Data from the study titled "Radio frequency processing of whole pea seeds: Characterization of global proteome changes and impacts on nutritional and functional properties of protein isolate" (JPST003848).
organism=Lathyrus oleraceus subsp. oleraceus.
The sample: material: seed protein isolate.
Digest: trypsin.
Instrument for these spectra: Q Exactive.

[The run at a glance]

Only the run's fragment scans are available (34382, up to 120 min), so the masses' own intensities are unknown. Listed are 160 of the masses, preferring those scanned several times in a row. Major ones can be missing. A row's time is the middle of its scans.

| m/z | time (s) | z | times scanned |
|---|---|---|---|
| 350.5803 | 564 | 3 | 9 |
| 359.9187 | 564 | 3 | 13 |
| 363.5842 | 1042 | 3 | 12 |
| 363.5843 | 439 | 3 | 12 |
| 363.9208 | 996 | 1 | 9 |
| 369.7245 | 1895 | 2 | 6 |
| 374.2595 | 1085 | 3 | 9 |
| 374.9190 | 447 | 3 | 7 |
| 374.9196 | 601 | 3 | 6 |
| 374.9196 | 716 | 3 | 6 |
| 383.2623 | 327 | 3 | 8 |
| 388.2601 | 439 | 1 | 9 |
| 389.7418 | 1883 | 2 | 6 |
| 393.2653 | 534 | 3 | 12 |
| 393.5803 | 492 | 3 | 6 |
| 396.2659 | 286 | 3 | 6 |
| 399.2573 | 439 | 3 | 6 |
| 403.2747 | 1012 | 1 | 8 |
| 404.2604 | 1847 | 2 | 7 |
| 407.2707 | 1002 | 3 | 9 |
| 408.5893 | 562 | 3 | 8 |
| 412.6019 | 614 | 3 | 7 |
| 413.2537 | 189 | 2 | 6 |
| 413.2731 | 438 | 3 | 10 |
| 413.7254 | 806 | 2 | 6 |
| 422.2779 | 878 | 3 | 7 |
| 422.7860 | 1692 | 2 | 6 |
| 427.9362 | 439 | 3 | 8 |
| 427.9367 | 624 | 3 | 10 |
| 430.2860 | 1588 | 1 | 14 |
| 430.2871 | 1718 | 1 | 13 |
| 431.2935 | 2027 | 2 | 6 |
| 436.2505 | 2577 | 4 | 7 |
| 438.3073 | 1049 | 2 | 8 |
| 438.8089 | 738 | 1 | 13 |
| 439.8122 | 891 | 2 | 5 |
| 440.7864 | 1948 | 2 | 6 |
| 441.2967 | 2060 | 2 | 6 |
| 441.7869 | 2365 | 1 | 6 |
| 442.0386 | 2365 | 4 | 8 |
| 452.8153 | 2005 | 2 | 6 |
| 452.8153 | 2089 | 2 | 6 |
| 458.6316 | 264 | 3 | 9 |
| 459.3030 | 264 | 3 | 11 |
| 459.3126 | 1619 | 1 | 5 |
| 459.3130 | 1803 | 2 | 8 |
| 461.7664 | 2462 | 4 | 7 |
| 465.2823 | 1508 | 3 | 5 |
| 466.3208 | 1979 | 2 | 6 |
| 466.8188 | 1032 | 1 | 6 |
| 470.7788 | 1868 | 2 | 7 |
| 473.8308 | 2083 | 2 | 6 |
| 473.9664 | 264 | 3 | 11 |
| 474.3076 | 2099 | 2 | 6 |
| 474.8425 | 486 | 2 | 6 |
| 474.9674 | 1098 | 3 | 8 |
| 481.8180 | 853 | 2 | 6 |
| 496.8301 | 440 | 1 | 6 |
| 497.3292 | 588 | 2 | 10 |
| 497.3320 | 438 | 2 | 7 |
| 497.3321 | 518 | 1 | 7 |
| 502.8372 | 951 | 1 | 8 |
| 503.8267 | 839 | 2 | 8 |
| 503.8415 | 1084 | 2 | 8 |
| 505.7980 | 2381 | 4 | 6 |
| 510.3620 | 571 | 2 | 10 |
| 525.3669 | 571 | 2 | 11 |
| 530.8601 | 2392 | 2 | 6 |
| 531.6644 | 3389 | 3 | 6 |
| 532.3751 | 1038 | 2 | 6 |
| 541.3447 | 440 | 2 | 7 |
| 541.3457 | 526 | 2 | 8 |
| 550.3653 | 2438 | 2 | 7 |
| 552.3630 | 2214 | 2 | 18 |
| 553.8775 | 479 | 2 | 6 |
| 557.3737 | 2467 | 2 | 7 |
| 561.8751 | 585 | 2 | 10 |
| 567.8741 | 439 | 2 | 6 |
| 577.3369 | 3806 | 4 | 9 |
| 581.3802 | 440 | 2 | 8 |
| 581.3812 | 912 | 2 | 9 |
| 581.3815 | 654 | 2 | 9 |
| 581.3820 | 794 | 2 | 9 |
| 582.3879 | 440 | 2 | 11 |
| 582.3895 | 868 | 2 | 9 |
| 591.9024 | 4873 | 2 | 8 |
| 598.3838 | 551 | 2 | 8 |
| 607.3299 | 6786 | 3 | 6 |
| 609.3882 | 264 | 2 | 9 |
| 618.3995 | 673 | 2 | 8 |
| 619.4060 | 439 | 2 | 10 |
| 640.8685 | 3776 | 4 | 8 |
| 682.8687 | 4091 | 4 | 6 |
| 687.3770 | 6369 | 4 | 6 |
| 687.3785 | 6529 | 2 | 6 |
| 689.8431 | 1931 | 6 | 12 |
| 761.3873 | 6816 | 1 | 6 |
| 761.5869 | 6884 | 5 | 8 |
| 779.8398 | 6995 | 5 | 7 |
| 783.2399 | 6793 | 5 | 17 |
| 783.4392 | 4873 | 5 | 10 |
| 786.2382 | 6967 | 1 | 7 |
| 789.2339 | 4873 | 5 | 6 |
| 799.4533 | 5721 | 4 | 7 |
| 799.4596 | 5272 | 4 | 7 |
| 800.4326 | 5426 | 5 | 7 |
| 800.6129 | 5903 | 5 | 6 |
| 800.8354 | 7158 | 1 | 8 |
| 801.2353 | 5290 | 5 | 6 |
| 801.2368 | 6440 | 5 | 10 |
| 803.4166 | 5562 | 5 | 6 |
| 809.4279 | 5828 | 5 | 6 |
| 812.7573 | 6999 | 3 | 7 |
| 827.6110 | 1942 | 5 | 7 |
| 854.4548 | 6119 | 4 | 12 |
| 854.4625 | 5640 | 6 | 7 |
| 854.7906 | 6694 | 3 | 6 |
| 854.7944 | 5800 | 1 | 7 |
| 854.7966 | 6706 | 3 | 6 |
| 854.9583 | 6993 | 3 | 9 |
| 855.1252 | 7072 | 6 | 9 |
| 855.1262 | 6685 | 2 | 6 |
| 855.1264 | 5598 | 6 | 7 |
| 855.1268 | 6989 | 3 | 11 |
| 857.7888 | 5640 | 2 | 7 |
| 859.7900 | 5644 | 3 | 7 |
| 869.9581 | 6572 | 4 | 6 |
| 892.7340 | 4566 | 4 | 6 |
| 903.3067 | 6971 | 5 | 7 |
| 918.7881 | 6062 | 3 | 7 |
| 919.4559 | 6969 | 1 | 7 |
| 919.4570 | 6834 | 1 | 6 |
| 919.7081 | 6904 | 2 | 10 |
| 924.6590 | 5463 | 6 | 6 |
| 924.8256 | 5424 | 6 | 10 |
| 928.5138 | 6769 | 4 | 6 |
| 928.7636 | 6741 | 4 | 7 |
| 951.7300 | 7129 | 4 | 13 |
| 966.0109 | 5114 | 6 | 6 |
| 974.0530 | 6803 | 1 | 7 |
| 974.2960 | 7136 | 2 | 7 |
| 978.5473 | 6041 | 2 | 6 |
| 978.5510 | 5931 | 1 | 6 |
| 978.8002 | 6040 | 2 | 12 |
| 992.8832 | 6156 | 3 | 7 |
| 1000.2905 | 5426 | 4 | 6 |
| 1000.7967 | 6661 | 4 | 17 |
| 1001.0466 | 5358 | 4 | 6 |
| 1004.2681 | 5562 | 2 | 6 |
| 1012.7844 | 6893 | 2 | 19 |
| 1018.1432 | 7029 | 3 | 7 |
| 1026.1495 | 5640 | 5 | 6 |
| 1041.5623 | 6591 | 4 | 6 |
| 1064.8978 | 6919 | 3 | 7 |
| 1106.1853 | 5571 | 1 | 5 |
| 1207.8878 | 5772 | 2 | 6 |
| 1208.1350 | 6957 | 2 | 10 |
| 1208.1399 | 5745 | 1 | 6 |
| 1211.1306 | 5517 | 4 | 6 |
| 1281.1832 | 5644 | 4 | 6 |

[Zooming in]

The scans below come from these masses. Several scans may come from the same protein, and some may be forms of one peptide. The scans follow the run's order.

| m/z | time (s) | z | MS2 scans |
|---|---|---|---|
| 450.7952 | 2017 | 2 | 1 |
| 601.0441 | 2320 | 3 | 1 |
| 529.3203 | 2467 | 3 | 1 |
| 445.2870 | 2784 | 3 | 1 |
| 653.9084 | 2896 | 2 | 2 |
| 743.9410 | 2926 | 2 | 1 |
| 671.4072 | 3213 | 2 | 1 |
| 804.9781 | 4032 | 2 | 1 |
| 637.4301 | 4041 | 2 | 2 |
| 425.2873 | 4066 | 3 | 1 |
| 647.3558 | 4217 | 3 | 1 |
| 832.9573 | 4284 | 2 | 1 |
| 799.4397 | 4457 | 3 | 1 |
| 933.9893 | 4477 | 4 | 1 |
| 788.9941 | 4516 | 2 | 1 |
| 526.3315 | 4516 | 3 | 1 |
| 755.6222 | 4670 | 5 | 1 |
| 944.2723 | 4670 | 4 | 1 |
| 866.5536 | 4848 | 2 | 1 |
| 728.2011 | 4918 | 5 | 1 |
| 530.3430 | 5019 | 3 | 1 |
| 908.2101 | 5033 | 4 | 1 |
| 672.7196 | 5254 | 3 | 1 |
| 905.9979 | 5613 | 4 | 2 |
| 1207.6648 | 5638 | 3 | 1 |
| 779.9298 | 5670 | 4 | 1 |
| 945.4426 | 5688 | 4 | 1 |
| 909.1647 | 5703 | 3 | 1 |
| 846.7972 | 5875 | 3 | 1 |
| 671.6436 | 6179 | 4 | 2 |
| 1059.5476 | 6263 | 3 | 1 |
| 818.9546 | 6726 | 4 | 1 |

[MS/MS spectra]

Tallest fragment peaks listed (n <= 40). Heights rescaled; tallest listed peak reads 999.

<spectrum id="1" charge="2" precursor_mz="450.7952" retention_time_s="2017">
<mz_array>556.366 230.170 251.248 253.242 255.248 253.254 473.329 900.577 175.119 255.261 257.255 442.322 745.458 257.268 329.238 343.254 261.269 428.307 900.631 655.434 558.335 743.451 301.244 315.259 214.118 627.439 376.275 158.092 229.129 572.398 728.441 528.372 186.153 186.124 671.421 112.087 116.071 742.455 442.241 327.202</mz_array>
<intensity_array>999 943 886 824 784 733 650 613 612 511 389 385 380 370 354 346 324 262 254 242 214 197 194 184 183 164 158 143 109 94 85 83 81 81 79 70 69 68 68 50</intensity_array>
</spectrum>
Candidate sequences:
#1 [+229.1629]-VVAGVAR	80%
Fragment assignments:
112.087  imm. R-NH3
158.092  y1-NH3
175.119  y1
229.129  y2-NH3
230.170  intact tag
301.244  a1
327.202  internal VAGV
329.238  b1
428.307  b2
528.372  a4
556.366  b4
627.439  a5
655.434  b5
900.577  parent

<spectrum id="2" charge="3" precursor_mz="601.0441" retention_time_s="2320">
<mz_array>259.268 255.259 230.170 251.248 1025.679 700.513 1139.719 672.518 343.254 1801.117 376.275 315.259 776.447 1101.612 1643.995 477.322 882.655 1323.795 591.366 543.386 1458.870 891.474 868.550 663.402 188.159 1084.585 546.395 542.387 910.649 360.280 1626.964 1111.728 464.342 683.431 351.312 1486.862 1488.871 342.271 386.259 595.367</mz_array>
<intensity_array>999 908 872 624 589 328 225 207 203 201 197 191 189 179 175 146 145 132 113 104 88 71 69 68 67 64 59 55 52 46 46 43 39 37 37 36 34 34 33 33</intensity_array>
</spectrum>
Candidate sequences:
#1 [+229.1629]-IK[+229.1629]PIDNANTK[+229.1629]	99%
Fragment assignments:
230.170  intact tag
315.259  a1
343.254  b1
376.275  y1
477.322  y2
591.366  y3
595.367  parent-NH3³⁺
672.518  a2
683.431  internal K[+229.1629]PID
700.513  b2
776.447  y5
882.655  a4
891.474  y6
910.649  b4
1025.679  b5
1084.585  y8-NH3
1101.612  y8
1111.728  a6
1139.719  b6
1458.870  y9
1801.117  parent

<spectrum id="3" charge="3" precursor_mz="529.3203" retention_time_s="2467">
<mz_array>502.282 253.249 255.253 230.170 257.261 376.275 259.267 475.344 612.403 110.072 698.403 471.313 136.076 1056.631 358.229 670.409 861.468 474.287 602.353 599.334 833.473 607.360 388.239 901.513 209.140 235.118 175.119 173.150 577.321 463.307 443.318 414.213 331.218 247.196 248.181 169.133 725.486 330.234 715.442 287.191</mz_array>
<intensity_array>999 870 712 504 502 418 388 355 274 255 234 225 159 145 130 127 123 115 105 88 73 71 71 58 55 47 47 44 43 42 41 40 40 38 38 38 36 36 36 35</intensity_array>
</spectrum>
Candidate sequences:
#1 [+229.1629]-TGNPVYLHVK[+229.1629]	99%
Fragment assignments:
110.072  imm. H
136.076  imm. Y
230.170  intact tag
331.218  b1
376.275  y1
388.239  b2
414.213  internal YLH
474.287  a3
475.344  y2
502.282  b3
599.334  b4
612.403  y3
670.409  a5
698.403  b5
725.486  y4
833.473  a6
861.468  b6

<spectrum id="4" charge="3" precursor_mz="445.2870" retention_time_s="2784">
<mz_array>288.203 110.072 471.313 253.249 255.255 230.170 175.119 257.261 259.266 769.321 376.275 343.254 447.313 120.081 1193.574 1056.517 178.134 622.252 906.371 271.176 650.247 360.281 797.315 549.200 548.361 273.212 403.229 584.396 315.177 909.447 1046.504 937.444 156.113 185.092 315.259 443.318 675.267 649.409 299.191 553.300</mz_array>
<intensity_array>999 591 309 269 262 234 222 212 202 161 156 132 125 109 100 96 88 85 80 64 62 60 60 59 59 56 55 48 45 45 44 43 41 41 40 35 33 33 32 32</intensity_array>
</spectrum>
Candidate sequences:
#1 [+229.1629]-LQLTTTAK[+229.1629]	99%
Fragment assignments:
230.170  intact tag
315.259  a1
343.254  b1
376.275  y1
443.318  a2
447.313  y2
471.313  b2
548.361  y3
584.396  b3
649.409  y4

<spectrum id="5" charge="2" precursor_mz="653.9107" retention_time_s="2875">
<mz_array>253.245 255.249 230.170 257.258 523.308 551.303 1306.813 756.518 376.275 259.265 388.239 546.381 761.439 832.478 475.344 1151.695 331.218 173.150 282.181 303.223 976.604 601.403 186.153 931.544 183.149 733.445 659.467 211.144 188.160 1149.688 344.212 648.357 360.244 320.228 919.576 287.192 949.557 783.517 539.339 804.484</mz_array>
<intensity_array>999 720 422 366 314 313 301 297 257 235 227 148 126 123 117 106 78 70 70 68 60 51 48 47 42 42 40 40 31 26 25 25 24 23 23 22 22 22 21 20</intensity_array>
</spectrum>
Candidate sequences:
#1 [+229.1629]-TGYPLAVK[+229.1629]	99%
Fragment assignments:
230.170  intact tag
282.181  internal PLA
303.223  a1
331.218  b1
360.244  a2
376.275  y1
388.239  b2
475.344  y2
523.308  a3
546.381  y3
551.303  b3
648.357  b4
659.467  y4
733.445  a5
756.518  y5
761.439  b5
804.484  a6
832.478  b6
919.576  y6
931.544  b7
976.604  y7
1306.813  parent

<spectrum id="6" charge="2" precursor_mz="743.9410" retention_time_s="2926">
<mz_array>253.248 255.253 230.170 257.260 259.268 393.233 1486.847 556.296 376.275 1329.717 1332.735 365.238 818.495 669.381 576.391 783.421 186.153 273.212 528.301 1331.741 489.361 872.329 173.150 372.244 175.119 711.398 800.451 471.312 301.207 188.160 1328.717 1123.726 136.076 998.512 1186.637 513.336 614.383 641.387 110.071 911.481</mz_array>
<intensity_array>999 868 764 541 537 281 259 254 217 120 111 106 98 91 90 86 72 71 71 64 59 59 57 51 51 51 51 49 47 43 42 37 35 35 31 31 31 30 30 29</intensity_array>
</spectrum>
Candidate sequences:
#1 [+229.1629]-YYINQSLK[+229.1629]	99%
Fragment assignments:
136.076  imm. Y
230.170  intact tag
365.238  a1
376.275  y1
393.233  b1
489.361  y2
528.301  a2
556.296  b2
576.391  y3
641.387  a3
669.381  b3
783.421  b4
818.495  y5
911.481  b5
998.512  b6

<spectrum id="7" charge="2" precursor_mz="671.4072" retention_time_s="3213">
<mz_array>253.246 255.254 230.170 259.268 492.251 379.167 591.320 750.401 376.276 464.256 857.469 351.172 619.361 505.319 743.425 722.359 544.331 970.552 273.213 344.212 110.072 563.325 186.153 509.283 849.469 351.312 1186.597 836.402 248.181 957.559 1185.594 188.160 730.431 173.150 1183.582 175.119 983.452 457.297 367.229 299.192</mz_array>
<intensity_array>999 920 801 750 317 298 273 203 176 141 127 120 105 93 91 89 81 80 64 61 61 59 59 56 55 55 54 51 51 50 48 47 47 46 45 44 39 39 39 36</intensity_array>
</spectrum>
Candidate sequences:
#1 [+229.1629]-NSVSIINLPR	75%
Fragment assignments:
175.119  y1
230.170  intact tag
344.212  b1
730.431  b5
957.559  b7

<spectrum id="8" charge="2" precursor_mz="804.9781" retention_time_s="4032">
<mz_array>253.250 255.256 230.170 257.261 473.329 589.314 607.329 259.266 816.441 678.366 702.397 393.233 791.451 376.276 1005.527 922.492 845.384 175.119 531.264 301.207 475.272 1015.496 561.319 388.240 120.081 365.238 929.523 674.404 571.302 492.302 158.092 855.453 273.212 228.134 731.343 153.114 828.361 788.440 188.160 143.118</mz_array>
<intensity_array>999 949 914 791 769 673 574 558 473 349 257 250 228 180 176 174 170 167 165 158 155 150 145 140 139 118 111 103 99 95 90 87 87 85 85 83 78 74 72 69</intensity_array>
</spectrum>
Candidate sequences:
#1 [+229.1629]-YVDAIMTIPK[+229.1629]	99%
Fragment assignments:
230.170  intact tag
365.238  a1
376.276  y1
393.233  b1
473.329  y2
492.302  b2
589.314  b3-H2O
607.329  b3
678.366  b4
791.451  b5
922.492  b6
1005.527  b7-H2O

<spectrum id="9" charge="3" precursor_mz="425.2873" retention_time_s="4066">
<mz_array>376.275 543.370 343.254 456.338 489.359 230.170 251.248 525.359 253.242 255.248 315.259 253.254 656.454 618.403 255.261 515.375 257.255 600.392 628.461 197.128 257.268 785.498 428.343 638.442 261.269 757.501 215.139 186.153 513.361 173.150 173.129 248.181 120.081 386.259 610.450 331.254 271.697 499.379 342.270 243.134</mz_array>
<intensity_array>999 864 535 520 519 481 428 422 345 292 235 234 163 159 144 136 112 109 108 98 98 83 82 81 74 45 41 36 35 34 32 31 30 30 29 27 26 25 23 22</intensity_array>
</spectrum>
Candidate sequences:
#1 [+229.1629]-LLSLELK[+229.1629]	99%
Fragment assignments:
215.139  internal LE-CO
230.170  intact tag
243.134  internal LE
315.259  a1
343.254  b1
376.275  y1
428.343  a2
456.338  b2
489.359  y2
515.375  a3
525.359  b3-H2O
543.370  b3
600.392  y3-H2O
618.403  y3
628.461  a4
638.442  b4-H2O
656.454  b4
757.501  a5
785.498  b5

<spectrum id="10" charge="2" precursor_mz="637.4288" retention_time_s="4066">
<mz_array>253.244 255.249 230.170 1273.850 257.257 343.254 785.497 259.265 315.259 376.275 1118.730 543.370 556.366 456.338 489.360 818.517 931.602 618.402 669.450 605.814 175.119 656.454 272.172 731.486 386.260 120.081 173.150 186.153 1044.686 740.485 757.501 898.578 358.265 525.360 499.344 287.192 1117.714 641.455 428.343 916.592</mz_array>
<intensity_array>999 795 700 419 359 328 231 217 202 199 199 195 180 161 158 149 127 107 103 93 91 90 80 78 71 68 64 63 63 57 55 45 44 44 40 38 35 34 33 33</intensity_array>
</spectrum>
The same neutral mass as scan 9, in a different charge state and at about the same time. Recurring here: scan 9's b1, b2, b3, b4, b5, y1, y2 and y3.
Candidate sequences:
#1 [+229.1629]-LLSLELK[+229.1629]	99%
Fragment assignments:
230.170  intact tag
315.259  a1
343.254  b1
358.265  y1-H2O
376.275  y1
428.343  a2
456.338  b2
489.360  y2
525.360  b3-H2O
543.370  b3
618.402  y3
656.454  b4
731.486  y4
757.501  a5
785.497  b5
818.517  y5
898.578  b6
931.602  y6
1273.850  parent

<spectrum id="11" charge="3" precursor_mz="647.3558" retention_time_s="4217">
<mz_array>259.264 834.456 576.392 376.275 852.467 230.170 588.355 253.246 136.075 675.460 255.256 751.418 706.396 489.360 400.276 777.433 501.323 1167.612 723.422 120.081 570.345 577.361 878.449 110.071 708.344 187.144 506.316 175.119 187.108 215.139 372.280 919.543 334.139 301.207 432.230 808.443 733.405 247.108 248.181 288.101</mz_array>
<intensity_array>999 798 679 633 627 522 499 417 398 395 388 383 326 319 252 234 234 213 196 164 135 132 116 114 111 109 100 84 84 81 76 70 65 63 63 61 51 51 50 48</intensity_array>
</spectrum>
Candidate sequences:
#1 [+229.1629]-YLAEAVSVGLGNSFQR	90%
Fragment assignments:
120.081  imm. F
136.075  imm. Y
175.119  y1
230.170  intact tag
506.316  b2
577.361  b3
706.396  b4
708.344  y6
777.433  b5
878.449  y8

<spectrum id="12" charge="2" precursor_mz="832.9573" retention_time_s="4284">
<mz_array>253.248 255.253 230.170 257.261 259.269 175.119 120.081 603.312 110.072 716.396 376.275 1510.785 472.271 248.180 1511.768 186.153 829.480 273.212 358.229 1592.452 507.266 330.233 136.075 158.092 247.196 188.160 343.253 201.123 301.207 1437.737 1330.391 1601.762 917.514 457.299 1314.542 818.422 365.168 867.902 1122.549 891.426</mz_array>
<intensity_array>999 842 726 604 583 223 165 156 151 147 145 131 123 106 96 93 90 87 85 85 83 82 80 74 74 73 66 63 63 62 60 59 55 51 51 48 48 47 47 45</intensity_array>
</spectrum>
Candidate sequences:
#1 [+229.1629]-QNMILSLENFAR	99%
Fragment assignments:
120.081  imm. F
158.092  y1-NH3
175.119  y1
230.170  intact tag
330.233  a1
358.229  b1
472.271  b2
507.266  y4
603.312  b3
716.396  b4
818.422  y7-H2O
829.480  b5

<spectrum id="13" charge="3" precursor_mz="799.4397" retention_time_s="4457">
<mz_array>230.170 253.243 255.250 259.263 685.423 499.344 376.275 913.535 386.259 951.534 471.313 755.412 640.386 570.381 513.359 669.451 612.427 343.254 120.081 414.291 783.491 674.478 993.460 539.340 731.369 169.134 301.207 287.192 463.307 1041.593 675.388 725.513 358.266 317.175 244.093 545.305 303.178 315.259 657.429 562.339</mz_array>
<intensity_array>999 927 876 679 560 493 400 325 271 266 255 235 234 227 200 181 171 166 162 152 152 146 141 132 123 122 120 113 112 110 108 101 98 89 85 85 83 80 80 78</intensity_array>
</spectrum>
Candidate sequences:
#1 [+229.1629]-GVIWLDQVSAM[+15.9949]PVDTYK[+229.1629]	99%
Fragment assignments:
230.170  intact tag
287.192  b1
358.266  a2
376.275  y1
386.259  b2
499.344  b3
539.340  y2
640.386  y3
657.429  a4
685.423  b4
755.412  y4
913.535  b6
951.534  y6
1041.593  b7

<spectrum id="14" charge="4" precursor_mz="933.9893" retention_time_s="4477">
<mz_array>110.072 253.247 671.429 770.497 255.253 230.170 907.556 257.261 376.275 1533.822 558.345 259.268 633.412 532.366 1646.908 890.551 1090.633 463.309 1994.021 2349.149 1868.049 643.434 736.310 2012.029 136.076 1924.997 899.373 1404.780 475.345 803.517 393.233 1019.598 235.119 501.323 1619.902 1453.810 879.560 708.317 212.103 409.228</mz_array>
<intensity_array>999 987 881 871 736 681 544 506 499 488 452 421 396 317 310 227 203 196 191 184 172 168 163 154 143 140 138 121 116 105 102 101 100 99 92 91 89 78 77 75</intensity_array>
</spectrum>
Candidate sequences:
#1 [+229.1629]-ASLGLVHPSQANELYDSMHSYLAESGITGVK[+229.1629]	99%
Fragment assignments:
110.072  imm. H
136.076  imm. Y
230.170  intact tag
235.119  internal HP
376.275  y1
475.345  y2
501.323  b3
532.366  y3
558.345  b4
633.412  y4
643.434  a5
671.429  b5
770.497  b6
803.517  y6
879.560  a7
890.551  y7
907.556  b7
1019.598  y8
1090.633  y9
1404.780  b12
1453.810  y12
1533.822  b13
1646.908  b14
1924.997  b16
1994.021  b17-H2O
2012.029  b17
2349.149  b20-H2O

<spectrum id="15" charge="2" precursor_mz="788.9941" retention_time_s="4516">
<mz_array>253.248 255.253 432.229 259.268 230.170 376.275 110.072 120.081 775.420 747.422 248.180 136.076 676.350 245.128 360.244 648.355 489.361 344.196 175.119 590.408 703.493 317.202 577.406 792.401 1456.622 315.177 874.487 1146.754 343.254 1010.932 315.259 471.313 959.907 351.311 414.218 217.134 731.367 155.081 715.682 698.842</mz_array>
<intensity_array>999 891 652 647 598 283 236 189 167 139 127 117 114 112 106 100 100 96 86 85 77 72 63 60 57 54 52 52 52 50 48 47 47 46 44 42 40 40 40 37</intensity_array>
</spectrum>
Candidate sequences:
#1 [+229.1629]-SDPFVVLTLK[+229.1629]	99%
Fragment assignments:
120.081  imm. F
230.170  intact tag
317.202  b1
344.196  internal PFV
376.275  y1
414.218  b2-H2O
432.229  b2
489.361  y2
590.408  y3
648.355  a4
676.350  b4
703.493  y4
747.422  a5
775.420  b5
874.487  b6

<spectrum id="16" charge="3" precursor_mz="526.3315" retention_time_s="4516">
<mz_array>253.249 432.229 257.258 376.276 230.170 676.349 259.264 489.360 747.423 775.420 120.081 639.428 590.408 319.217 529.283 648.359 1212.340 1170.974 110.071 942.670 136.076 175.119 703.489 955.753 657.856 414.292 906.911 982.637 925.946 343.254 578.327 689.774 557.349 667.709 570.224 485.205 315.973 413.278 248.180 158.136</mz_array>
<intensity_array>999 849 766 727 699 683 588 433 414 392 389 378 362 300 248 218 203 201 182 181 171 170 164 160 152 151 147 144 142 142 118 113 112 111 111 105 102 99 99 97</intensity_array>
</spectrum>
Same neutral mass as scan 15, in a different charge state and at about the same time. Recurring here: scan 15's b2, b4, b5, y1, y2, y3 and y4.
Candidate sequences:
#1 [+229.1629]-SDPFVVLTLK[+229.1629]	99%
Fragment assignments:
120.081  imm. F
230.170  intact tag
376.276  y1
413.278  internal VVLT
432.229  b2
489.360  y2
529.283  b3
590.408  y3
648.359  a4
676.349  b4
703.489  y4
747.423  a5
775.420  b5

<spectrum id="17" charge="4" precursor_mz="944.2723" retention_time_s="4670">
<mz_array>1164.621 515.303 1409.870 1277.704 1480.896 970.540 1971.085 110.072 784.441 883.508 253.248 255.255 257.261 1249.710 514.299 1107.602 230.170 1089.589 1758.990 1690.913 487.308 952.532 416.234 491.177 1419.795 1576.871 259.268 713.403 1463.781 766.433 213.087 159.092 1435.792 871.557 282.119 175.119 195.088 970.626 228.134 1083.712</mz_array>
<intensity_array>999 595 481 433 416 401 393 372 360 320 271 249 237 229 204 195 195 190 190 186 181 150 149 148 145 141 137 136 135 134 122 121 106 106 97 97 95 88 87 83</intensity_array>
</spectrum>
Candidate sequences:
#1 [+229.1629]-EGVPTAVSHGLWLNIPDYDAPTQLVK[+229.1629]PLER	99%
Fragment assignments:
110.072  imm. H
159.092  imm. W
175.119  y1
195.088  internal HG
213.087  internal PD
228.134  internal LN
230.170  intact tag
282.119  internal SHG
416.234  b2
487.308  a3
491.177  internal PDYD
514.299  y4
515.303  b3
713.403  b5
766.433  b6-H2O
784.441  b6
871.557  y5
883.508  b7
952.532  b8-H2O
970.540  b8
970.626  y6
1083.712  y7
1089.589  b9-H2O
1107.602  b9
1164.621  b10
1249.710  a11
1277.704  b11
1409.870  y10
1435.792  a12
1463.781  b12
1480.896  y11
1576.871  b13
1690.913  b14
1758.990  y13
1971.085  y15

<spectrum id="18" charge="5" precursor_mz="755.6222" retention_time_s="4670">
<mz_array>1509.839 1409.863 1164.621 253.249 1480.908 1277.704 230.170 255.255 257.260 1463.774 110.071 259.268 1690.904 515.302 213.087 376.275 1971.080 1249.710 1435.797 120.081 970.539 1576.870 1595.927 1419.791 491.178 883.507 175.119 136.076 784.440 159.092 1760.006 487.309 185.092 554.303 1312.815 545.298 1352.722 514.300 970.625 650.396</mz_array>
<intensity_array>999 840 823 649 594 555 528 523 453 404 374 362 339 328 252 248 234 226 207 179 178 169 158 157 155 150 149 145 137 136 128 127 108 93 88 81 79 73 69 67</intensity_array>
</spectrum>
Same neutral mass as scan 17, in a different charge state and at about the same time. The peaks in common include scan 17's b13, b14, y1, y4, y6, y10, y11 and y15.
Candidate sequences:
#1 [+229.1629]-EGVPTAVSHGLWLNIPDYDAPTQLVK[+229.1629]PLER	99%
Fragment assignments:
110.071  imm. H
136.076  imm. Y
159.092  imm. W
175.119  y1
185.092  internal PD-CO
213.087  internal PD
230.170  intact tag
487.309  a3
491.178  internal PDYD
514.300  y4
515.302  b3
545.298  b9-H2O²⁺
554.303  b9²⁺
784.440  b6
883.507  b7
970.539  b8
970.625  y6
1164.621  b10
1249.710  a11
1277.704  b11
1312.815  y9
1409.863  y10
1435.797  a12
1463.774  b12
1480.908  y11
1576.870  b13
1595.927  y12
1690.904  b14
1971.080  y15

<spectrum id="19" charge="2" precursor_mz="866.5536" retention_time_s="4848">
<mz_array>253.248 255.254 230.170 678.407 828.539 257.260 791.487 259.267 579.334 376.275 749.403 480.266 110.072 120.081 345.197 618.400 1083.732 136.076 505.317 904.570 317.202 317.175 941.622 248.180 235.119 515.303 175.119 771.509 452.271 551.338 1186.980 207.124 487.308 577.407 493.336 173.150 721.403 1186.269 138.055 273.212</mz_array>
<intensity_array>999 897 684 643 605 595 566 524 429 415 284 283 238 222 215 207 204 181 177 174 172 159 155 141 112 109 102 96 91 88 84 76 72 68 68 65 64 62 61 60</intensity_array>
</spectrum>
Candidate sequences:
#1 [+229.1629]-SYVVIIPIIEK[+229.1629]	99%
Fragment assignments:
136.076  imm. Y
230.170  intact tag
317.202  b1
376.275  y1
452.271  a2
480.266  b2
487.308  y2-H2O
505.317  y2
551.338  a3
579.334  b3
618.400  y3
678.407  b4
791.487  b5
828.539  y5
904.570  b6
941.622  y6

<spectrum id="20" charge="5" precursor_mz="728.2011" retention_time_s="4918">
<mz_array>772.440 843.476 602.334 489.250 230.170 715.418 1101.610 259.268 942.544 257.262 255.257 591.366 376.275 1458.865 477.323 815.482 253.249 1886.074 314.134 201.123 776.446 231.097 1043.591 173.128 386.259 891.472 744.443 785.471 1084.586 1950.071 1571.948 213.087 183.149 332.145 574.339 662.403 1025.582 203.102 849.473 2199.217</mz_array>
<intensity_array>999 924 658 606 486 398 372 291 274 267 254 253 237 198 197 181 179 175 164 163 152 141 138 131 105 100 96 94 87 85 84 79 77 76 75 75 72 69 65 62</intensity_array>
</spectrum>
Relative to scan 2, the neutral mass is about 1835.86 Da heavier. The peaks in common include that scan's y1, y2, y3, y5, y6, y8 and y9.
Candidate sequences:
#1 [+229.1629]-GSDILGAVTETVSDIGSSM[+15.9949]IK[+229.1629]PIDNANTK[+229.1629]	99%
Fragment assignments:
173.128  internal VT-CO
201.123  internal VT
203.102  internal TE-CO
213.087  internal TE-H2O
230.170  intact tag
231.097  internal TE
314.134  internal TET-H2O
332.145  internal TET
376.275  y1
477.323  y2
489.250  b3
574.339  y3-NH3
591.366  y3
602.334  b4
662.403  y4
715.418  b5
744.443  a6
772.440  b6
776.446  y5
815.482  a7
843.476  b7
891.472  y6
942.544  b8
1025.582  b9-H2O
1043.591  b9
1084.586  y8-NH3
1101.610  y8
1458.865  y9
1571.948  y10
1886.074  y14-CH4SO
1950.071  y14

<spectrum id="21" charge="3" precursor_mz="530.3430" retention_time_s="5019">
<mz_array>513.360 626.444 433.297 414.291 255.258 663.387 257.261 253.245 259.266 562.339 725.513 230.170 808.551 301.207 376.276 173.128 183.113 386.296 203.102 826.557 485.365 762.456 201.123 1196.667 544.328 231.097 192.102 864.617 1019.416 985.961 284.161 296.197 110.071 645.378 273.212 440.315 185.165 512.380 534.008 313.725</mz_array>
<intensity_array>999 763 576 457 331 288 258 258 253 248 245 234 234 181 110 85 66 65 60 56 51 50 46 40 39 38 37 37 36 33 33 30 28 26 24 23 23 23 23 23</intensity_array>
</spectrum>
Candidate sequences: unidentified

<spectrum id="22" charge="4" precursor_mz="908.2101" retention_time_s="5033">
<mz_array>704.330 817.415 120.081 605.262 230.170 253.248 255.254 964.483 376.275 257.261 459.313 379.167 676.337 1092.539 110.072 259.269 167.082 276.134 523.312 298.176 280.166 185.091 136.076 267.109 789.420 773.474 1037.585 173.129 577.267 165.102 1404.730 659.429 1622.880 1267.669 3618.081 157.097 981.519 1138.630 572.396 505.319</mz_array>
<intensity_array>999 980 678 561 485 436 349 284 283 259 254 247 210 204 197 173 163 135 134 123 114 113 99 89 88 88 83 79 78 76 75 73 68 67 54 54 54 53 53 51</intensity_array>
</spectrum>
Candidate sequences:
#1 [+229.1629]-C[+45.9877]PEVLFQPSLIGMEATGIHETTYNSIM[+15.9949]K[+229.1629]	90%
Fragment assignments:
110.072  imm. H
120.081  imm. F
136.076  imm. Y
157.097  internal PS-CO
167.082  internal PS-H2O
185.091  internal PS
230.170  intact tag
267.109  internal HE
276.134  internal FQ
280.166  internal PSL-H2O
298.176  internal PSL
376.275  y1
379.167  b1
459.313  y2-CH4SO
523.312  y2
572.396  y3-CH4SO
577.267  a3
605.262  b3
659.429  y4-CH4SO
676.337  a4
704.330  b4
773.474  y5-CH4SO
789.420  a5
817.415  b5
964.483  b6
1037.585  y7-CH4SO
1092.539  b7
1138.630  y8-CH4SO
1267.669  y9-CH4SO
1404.730  y10-CH4SO

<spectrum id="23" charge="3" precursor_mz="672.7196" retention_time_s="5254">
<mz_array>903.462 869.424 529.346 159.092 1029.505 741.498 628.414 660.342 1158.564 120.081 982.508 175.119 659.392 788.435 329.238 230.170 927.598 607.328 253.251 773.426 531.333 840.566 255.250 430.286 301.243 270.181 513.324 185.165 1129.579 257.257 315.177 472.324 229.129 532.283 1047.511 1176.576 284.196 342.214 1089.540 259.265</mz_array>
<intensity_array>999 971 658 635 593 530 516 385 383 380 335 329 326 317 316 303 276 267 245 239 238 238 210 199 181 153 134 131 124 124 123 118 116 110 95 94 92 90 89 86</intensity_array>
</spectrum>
Candidate sequences:
#1 [+229.1629]-VTTQEDWSVLVGIIAR	99%
Fragment assignments:
159.092  imm. W
175.119  y1
229.129  y2-NH3
230.170  intact tag
270.181  internal LVG
284.196  internal GII
301.243  a1
329.238  b1
342.214  y3-NH3
430.286  b2
472.324  y4
513.324  b3-H2O
529.346  y5
531.333  b3
628.414  y6
659.392  b4
741.498  y7
788.435  b5
840.566  y8
903.462  b6
927.598  y9
1089.540  b7
1158.564  b8-H2O
1176.576  b8

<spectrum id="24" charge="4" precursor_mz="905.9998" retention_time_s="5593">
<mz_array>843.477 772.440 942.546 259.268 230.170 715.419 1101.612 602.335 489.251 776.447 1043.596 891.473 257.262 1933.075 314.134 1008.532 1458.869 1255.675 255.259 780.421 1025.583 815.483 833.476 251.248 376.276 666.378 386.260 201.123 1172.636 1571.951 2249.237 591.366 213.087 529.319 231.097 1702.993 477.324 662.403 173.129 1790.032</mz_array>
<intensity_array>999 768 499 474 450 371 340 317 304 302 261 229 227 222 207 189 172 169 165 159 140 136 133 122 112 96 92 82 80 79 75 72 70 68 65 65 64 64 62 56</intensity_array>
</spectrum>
Compared with scan 20, the neutral mass is about 16.00 Da lighter. Shared peaks include scan 20's y2, y3, y4, y5, y6, y8, y9 and y10.
Candidate sequences:
#1 [+229.1629]-GSDILGAVTETVSDIGSSMIK[+229.1629]PIDNANTK[+229.1629]	99%
Fragment assignments:
173.129  internal VT-CO
201.123  internal VT
213.087  internal TE-H2O
230.170  intact tag
231.097  internal TE
376.276  y1
477.324  y2
489.251  b3
591.366  y3
602.335  b4
662.403  y4
715.419  b5
772.440  b6
776.447  y5
815.483  a7
843.477  b7
891.473  y6
942.546  b8
1025.583  b9-H2O
1043.596  b9
1101.612  y8
1172.636  b10
1255.675  b11-H2O
1458.869  y9
1571.951  y10
1702.993  y11
1790.032  y12
2249.237  y17

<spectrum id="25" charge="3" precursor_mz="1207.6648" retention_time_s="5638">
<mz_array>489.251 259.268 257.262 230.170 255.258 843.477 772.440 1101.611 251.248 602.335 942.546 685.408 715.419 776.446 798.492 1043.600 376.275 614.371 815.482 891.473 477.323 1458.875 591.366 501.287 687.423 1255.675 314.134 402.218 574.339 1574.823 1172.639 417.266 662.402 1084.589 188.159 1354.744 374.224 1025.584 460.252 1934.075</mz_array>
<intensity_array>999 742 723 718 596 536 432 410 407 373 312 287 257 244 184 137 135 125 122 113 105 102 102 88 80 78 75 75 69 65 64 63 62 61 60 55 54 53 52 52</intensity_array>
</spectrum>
Same neutral mass as scan 24, in a different charge state. Recurring here: scan 24's y1, y2, y3, y4, y5, y6, y8 and y9.
Candidate sequences:
#1 [+229.1629]-GSDILGAVTETVSDIGSSMIK[+229.1629]PIDNANTK[+229.1629]	99%
Fragment assignments:
230.170  intact tag
374.224  b2
376.275  y1
477.323  y2
489.251  b3
574.339  y3-NH3
591.366  y3
602.335  b4
662.402  y4
687.423  a5
715.419  b5
772.440  b6
776.446  y5
815.482  a7
843.477  b7
891.473  y6
942.546  b8
1025.584  b9-H2O
1043.600  b9
1084.589  y8-NH3
1101.611  y8
1172.639  b10
1255.675  b11-H2O
1354.744  b12-H2O
1458.875  y9
1574.823  b14
1934.075  y14

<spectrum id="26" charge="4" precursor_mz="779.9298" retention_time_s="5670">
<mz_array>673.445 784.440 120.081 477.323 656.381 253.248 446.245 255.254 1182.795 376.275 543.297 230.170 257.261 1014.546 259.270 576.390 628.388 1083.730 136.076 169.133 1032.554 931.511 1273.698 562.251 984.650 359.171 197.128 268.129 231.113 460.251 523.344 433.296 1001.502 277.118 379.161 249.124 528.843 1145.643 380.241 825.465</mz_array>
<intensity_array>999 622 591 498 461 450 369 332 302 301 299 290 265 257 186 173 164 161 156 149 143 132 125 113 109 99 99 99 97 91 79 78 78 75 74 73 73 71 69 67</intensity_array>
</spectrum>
Candidate sequences:
#1 [+229.1629]-SEPIQFTIQPSTFELYSFVPVTK[+229.1629]	99%
Fragment assignments:
120.081  imm. F
136.076  imm. Y
169.133  internal VP-CO
197.128  internal VP
230.170  intact tag
231.113  internal FT-H2O
249.124  internal FT
277.118  internal FE
376.275  y1
446.245  b2
477.323  y2
543.297  b3
562.251  internal PSTFE
576.390  y3
628.388  a4
656.381  b4
673.445  y4
784.440  b5
931.511  b6
1014.546  b7-H2O
1032.554  b7
1145.643  b8
1273.698  b9

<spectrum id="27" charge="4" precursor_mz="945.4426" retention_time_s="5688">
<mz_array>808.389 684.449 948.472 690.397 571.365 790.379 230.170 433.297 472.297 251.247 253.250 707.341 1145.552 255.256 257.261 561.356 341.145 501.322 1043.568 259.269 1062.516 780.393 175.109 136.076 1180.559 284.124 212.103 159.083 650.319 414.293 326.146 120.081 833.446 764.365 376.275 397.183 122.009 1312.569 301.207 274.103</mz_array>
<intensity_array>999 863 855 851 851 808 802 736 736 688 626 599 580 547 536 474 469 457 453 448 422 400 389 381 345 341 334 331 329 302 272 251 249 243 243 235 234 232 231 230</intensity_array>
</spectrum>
Candidate sequences:
#1 [+229.1629]-LEVLC[+45.9877]DNTC[+45.9877]PADGVGVYN[+0.9840]PGFWGMNIEQGK[+229.1629] isolated at M+1	50%
#2 [+229.1629]-LEVLC[+45.9877]DNTC[+45.9877]PADGVGVYNPGFWGMN[+0.9840]IEQGK[+229.1629] isolated at M+1	25%
#3 [+229.1629]-LEVLC[+45.9877]DNTC[+45.9877]PADGVGVYNPGFWGMNIEQGK[+229.1629] isolated at M+2	10%
Fragment assignments, taking the likeliest candidate:
120.081  imm. F
136.076  imm. Y
230.170  intact tag
284.124  internal PAD
341.145  internal PADG
376.275  y1
433.297  y2
472.297  b2
561.356  y3
571.365  b3
684.449  b4
690.397  y4
833.446  b5
948.472  b6
1062.516  b7
1145.552  b8-H2O
1312.569  b9

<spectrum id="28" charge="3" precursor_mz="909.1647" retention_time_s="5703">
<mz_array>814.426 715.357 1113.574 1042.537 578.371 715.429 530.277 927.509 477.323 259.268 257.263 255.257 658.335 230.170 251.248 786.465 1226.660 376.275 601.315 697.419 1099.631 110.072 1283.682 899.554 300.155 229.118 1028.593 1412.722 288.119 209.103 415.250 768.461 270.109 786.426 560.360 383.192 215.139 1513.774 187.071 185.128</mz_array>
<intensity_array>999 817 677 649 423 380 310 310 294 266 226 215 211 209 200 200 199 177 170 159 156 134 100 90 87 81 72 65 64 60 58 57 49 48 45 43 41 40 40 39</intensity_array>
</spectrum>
Candidate sequences:
#1 [+229.1629]-GQDAGGVLDAIGETIAEIAHTTK[+229.1629]	99%
Fragment assignments:
110.072  imm. H
185.128  internal AI
187.071  internal DA
209.103  internal AH
215.139  internal TI
229.118  internal LD
230.170  intact tag
270.109  internal GET-H2O
288.119  internal GET
300.155  internal LDA
376.275  y1
415.250  b2
477.323  y2
530.277  b3
560.360  y3-H2O
578.371  y3
601.315  b4
658.335  b5
697.419  y4-H2O
715.357  b6
715.429  y4
768.461  y5-H2O
786.426  a7
786.465  y5
814.426  b7
899.554  y6
927.509  b8
1028.593  y7
1042.537  b9
1099.631  y8
1113.574  b10
1226.660  b11
1283.682  b12
1412.722  b13
1513.774  b14

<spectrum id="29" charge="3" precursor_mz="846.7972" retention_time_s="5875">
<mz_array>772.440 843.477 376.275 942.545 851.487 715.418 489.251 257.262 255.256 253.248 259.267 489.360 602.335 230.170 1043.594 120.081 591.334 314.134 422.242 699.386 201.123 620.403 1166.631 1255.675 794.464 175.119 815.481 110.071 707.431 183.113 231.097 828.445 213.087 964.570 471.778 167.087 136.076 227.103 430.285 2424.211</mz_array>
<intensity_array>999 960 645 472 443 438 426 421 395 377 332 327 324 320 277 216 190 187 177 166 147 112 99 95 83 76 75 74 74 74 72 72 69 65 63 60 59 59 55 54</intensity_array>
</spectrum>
Against scan 24, this peptide measures about 1082.60 Da lighter. Shared peaks include that scan's b3, b4, b5, b6, b7, b8, b9 and y1. Moved by the same mass: that scan's y10 to 489.360 (y2 here), y11 to 620.403 (y3 here), y12 to 707.431 (y4 here), y17 to 1166.631 (y9 here).
Candidate sequences:
#1 [+229.1629]-GSDILGAVTETVSDIGSSMIK[+229.1629]	99%
Fragment assignments:
183.113  internal VT-H2O
201.123  internal VT
213.087  internal TE-H2O
230.170  intact tag
231.097  internal TE
376.275  y1
489.251  b3
489.360  y2
602.335  b4
620.403  y3
707.431  y4
715.418  b5
772.440  b6
794.464  y5
815.481  a7
843.477  b7
851.487  y6
942.545  b8
964.570  y7
1043.594  b9
1166.631  y9
1255.675  b11-H2O

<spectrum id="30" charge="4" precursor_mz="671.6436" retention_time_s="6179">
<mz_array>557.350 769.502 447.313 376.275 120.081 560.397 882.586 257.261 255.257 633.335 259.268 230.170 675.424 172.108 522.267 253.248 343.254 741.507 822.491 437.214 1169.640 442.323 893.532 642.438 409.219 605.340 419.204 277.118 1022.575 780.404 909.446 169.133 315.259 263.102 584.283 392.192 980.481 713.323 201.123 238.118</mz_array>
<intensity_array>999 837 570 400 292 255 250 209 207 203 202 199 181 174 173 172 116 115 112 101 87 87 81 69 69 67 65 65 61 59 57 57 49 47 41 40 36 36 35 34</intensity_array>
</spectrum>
Candidate sequences: unidentified

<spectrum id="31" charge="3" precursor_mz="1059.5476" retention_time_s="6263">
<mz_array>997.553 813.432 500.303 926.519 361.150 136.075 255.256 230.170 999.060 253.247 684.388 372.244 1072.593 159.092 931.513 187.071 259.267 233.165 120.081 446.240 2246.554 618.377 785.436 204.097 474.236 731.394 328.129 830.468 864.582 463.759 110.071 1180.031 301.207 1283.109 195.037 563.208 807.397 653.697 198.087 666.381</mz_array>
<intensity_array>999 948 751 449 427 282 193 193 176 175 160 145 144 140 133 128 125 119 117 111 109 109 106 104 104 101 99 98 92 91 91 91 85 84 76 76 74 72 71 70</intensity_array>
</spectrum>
Candidate sequences:
#1 [+229.1629]-LADAMVTWIESWDELNPAGASAANGK[+229.1629] isolated at M+1	60%
Fragment assignments:
159.092  imm. W
230.170  intact tag
618.377  y4
731.394  b5
830.468  b6
931.513  b7
1072.593  y10

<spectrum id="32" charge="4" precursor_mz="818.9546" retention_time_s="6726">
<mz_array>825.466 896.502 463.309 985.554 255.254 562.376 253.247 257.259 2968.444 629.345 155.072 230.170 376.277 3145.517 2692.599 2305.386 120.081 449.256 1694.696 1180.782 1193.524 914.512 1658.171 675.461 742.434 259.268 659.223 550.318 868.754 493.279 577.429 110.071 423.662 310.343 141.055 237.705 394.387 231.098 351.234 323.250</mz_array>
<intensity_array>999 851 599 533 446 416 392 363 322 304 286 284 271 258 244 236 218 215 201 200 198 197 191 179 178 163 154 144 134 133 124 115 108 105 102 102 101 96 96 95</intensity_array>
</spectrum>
Candidate sequences:
#1 [+229.1629]-QAEAITAAITEVLNDSLENVSQALVSK[+229.1629]	90%
Fragment assignments:
230.170  intact tag
231.098  internal TE
376.277  y1
463.309  y2
562.376  y3
629.345  b4
675.461  y4
742.434  b5
825.466  b6-H2O
896.502  b7-H2O
914.512  b7
985.554  b8

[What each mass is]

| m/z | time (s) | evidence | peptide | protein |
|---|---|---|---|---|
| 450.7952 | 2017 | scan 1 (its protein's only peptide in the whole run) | [+229.1629]-VVAGVAR (uncertain) | Uncharacterized protein (A0A9D5AQS9), if the peptide is right (rests on one peptide) |
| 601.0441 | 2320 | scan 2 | [+229.1629]-IK[+229.1629]PIDNANTK[+229.1629] | SBP65 |
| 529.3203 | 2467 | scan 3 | [+229.1629]-TGNPVYLHVK[+229.1629] | Ubiquitin carboxyl-terminal hydrolase (A0A9D5AN76) |
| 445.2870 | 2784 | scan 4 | [+229.1629]-LQLTTTAK[+229.1629] | Aspartate-semialdehyde dehydrogenase-like protein (A0A9D4XWN3) |
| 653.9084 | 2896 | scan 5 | [+229.1629]-TGYPLAVK[+229.1629] | Ubiquitin carboxyl-terminal hydrolase (A0A9D5AN76) |
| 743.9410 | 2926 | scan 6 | [+229.1629]-YYINQSLK[+229.1629] | Ubiquitin carboxyl-terminal hydrolase (A0A9D5AN76) |
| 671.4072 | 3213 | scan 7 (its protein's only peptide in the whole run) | [+229.1629]-NSVSIINLPR (uncertain) | non-specific serine/threonine protein kinase (A0A9D4VUB7), if the peptide is right (rests on one peptide) |
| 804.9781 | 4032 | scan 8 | [+229.1629]-YVDAIMTIPK[+229.1629] | UDP-arabinopyranose mutase (A0A9D4Y4X1) |
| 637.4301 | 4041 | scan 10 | [+229.1629]-LLSLELK[+229.1629] | Reticulon-like protein (A0A9D5B868) |
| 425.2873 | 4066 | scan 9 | [+229.1629]-LLSLELK[+229.1629] | Reticulon-like protein (A0A9D5B868) |
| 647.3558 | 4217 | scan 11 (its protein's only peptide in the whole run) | [+229.1629]-YLAEAVSVGLGNSFQR | Ubiquinone biosynthesis protein (A0A9D4X631) (rests on one peptide) |
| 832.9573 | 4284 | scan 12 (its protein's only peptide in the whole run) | [+229.1629]-QNMILSLENFAR | Protein ROOT HAIR DEFECTIVE 3 homolog (A0A9D5AXD6) (rests on one peptide) |
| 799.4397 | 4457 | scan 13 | [+229.1629]-GVIWLDQVSAM[+15.9949]PVDTYK[+229.1629] | Aspartate-semialdehyde dehydrogenase-like protein (A0A9D4XWN3) |
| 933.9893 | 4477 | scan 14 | [+229.1629]-ASLGLVHPSQANELYDSMHSYLAESGITGVK[+229.1629] | STS1 |
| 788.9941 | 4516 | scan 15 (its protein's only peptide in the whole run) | [+229.1629]-SDPFVVLTLK[+229.1629] | Synaptotagmin-5 (A0A9D4X9P7) (rests on one peptide) |
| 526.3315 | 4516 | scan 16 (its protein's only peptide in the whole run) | [+229.1629]-SDPFVVLTLK[+229.1629] | Synaptotagmin-5 (A0A9D4X9P7) (rests on one peptide) |
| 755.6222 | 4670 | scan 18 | [+229.1629]-EGVPTAVSHGLWLNIPDYDAPTQLVK[+229.1629]PLER | UDP-arabinopyranose mutase (A0A9D4Y4X1) |
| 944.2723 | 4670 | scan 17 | [+229.1629]-EGVPTAVSHGLWLNIPDYDAPTQLVK[+229.1629]PLER | UDP-arabinopyranose mutase (A0A9D4Y4X1) |
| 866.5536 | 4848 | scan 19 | [+229.1629]-SYVVIIPIIEK[+229.1629] | STS1 |
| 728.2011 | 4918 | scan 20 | [+229.1629]-GSDILGAVTETVSDIGSSM[+15.9949]IK[+229.1629]PIDNANTK[+229.1629] | SBP65 |
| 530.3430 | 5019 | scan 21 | unknown | - |
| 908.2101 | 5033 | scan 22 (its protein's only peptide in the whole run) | [+229.1629]-C[+45.9877]PEVLFQPSLIGMEATGIHETTYNSIM[+15.9949]K[+229.1629] | Actin (A0A9D5BRJ8) (rests on one peptide) |
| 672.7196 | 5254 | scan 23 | [+229.1629]-VTTQEDWSVLVGIIAR | Reticulon-like protein (A0A9D5B868) |
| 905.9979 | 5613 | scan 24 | [+229.1629]-GSDILGAVTETVSDIGSSMIK[+229.1629]PIDNANTK[+229.1629] | SBP65 |
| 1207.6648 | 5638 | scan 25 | [+229.1629]-GSDILGAVTETVSDIGSSMIK[+229.1629]PIDNANTK[+229.1629] | SBP65 |
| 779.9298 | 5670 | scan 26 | [+229.1629]-SEPIQFTIQPSTFELYSFVPVTK[+229.1629] | STS1 |
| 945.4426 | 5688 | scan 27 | [+229.1629]-LEVLC[+45.9877]DNTC[+45.9877]PADGVGVYN[+0.9840]PGFWGMNIEQGK[+229.1629] isolated at M+1 (uncertain) | Aspartate-semialdehyde dehydrogenase-like protein (A0A9D4XWN3) |
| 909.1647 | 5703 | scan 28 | [+229.1629]-GQDAGGVLDAIGETIAEIAHTTK[+229.1629] | SBP65 |
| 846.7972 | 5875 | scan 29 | [+229.1629]-GSDILGAVTETVSDIGSSMIK[+229.1629] | SBP65 |
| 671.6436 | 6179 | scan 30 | unknown | - |
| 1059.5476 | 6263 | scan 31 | [+229.1629]-LADAMVTWIESWDELNPAGASAANGK[+229.1629] isolated at M+1 (uncertain) | UDP-arabinopyranose mutase (A0A9D4Y4X1), if the peptide is right |
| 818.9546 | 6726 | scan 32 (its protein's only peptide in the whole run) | [+229.1629]-QAEAITAAITEVLNDSLENVSQALVSK[+229.1629] | Uncharacterized protein (A0A9D5AR60) (rests on one peptide) |

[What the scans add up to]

- Scans 2, 20, 24, 25, 28 and 29: 4 peptides of Seed biotin-containing protein SBP65 (SBP65, Q41060). These scans cover residues 447-475 and 488-510 of its 551 residues.
- Scans 3, 5 and 6: 3 peptides of Ubiquitin carboxyl-terminal hydrolase (KIW84_056941, A0A9D5AN76). These scans cover residues 60-69, 221-228 and 336-343 of its 807 residues.
- Scans 4, 13 and 27: 3 peptides of Aspartate-semialdehyde dehydrogenase-like protein (KIW84_032772, A0A9D4XWN3). These scans cover residues 119-148 and 210-234 of its 531 residues.
- Scans 8, 17 and 18: 2 peptides of UDP-arabinopyranose mutase (KIW84_036192, A0A9D4Y4X1). These scans cover residues 156-185 and 189-198 of its 353 residues. Scan 31 may belong here too.
- Scans 9, 10 and 23: 2 peptides of Reticulon-like protein (KIW84_024830, A0A9D5B868). These scans cover residues 119-125 and 150-165 of its 240 residues.
- Scans 14, 19 and 26: 3 peptides of Stachyose synthase (STS1, Q93XK2). These scans cover residues 136-146, 449-479 and 741-763 of its 853 residues.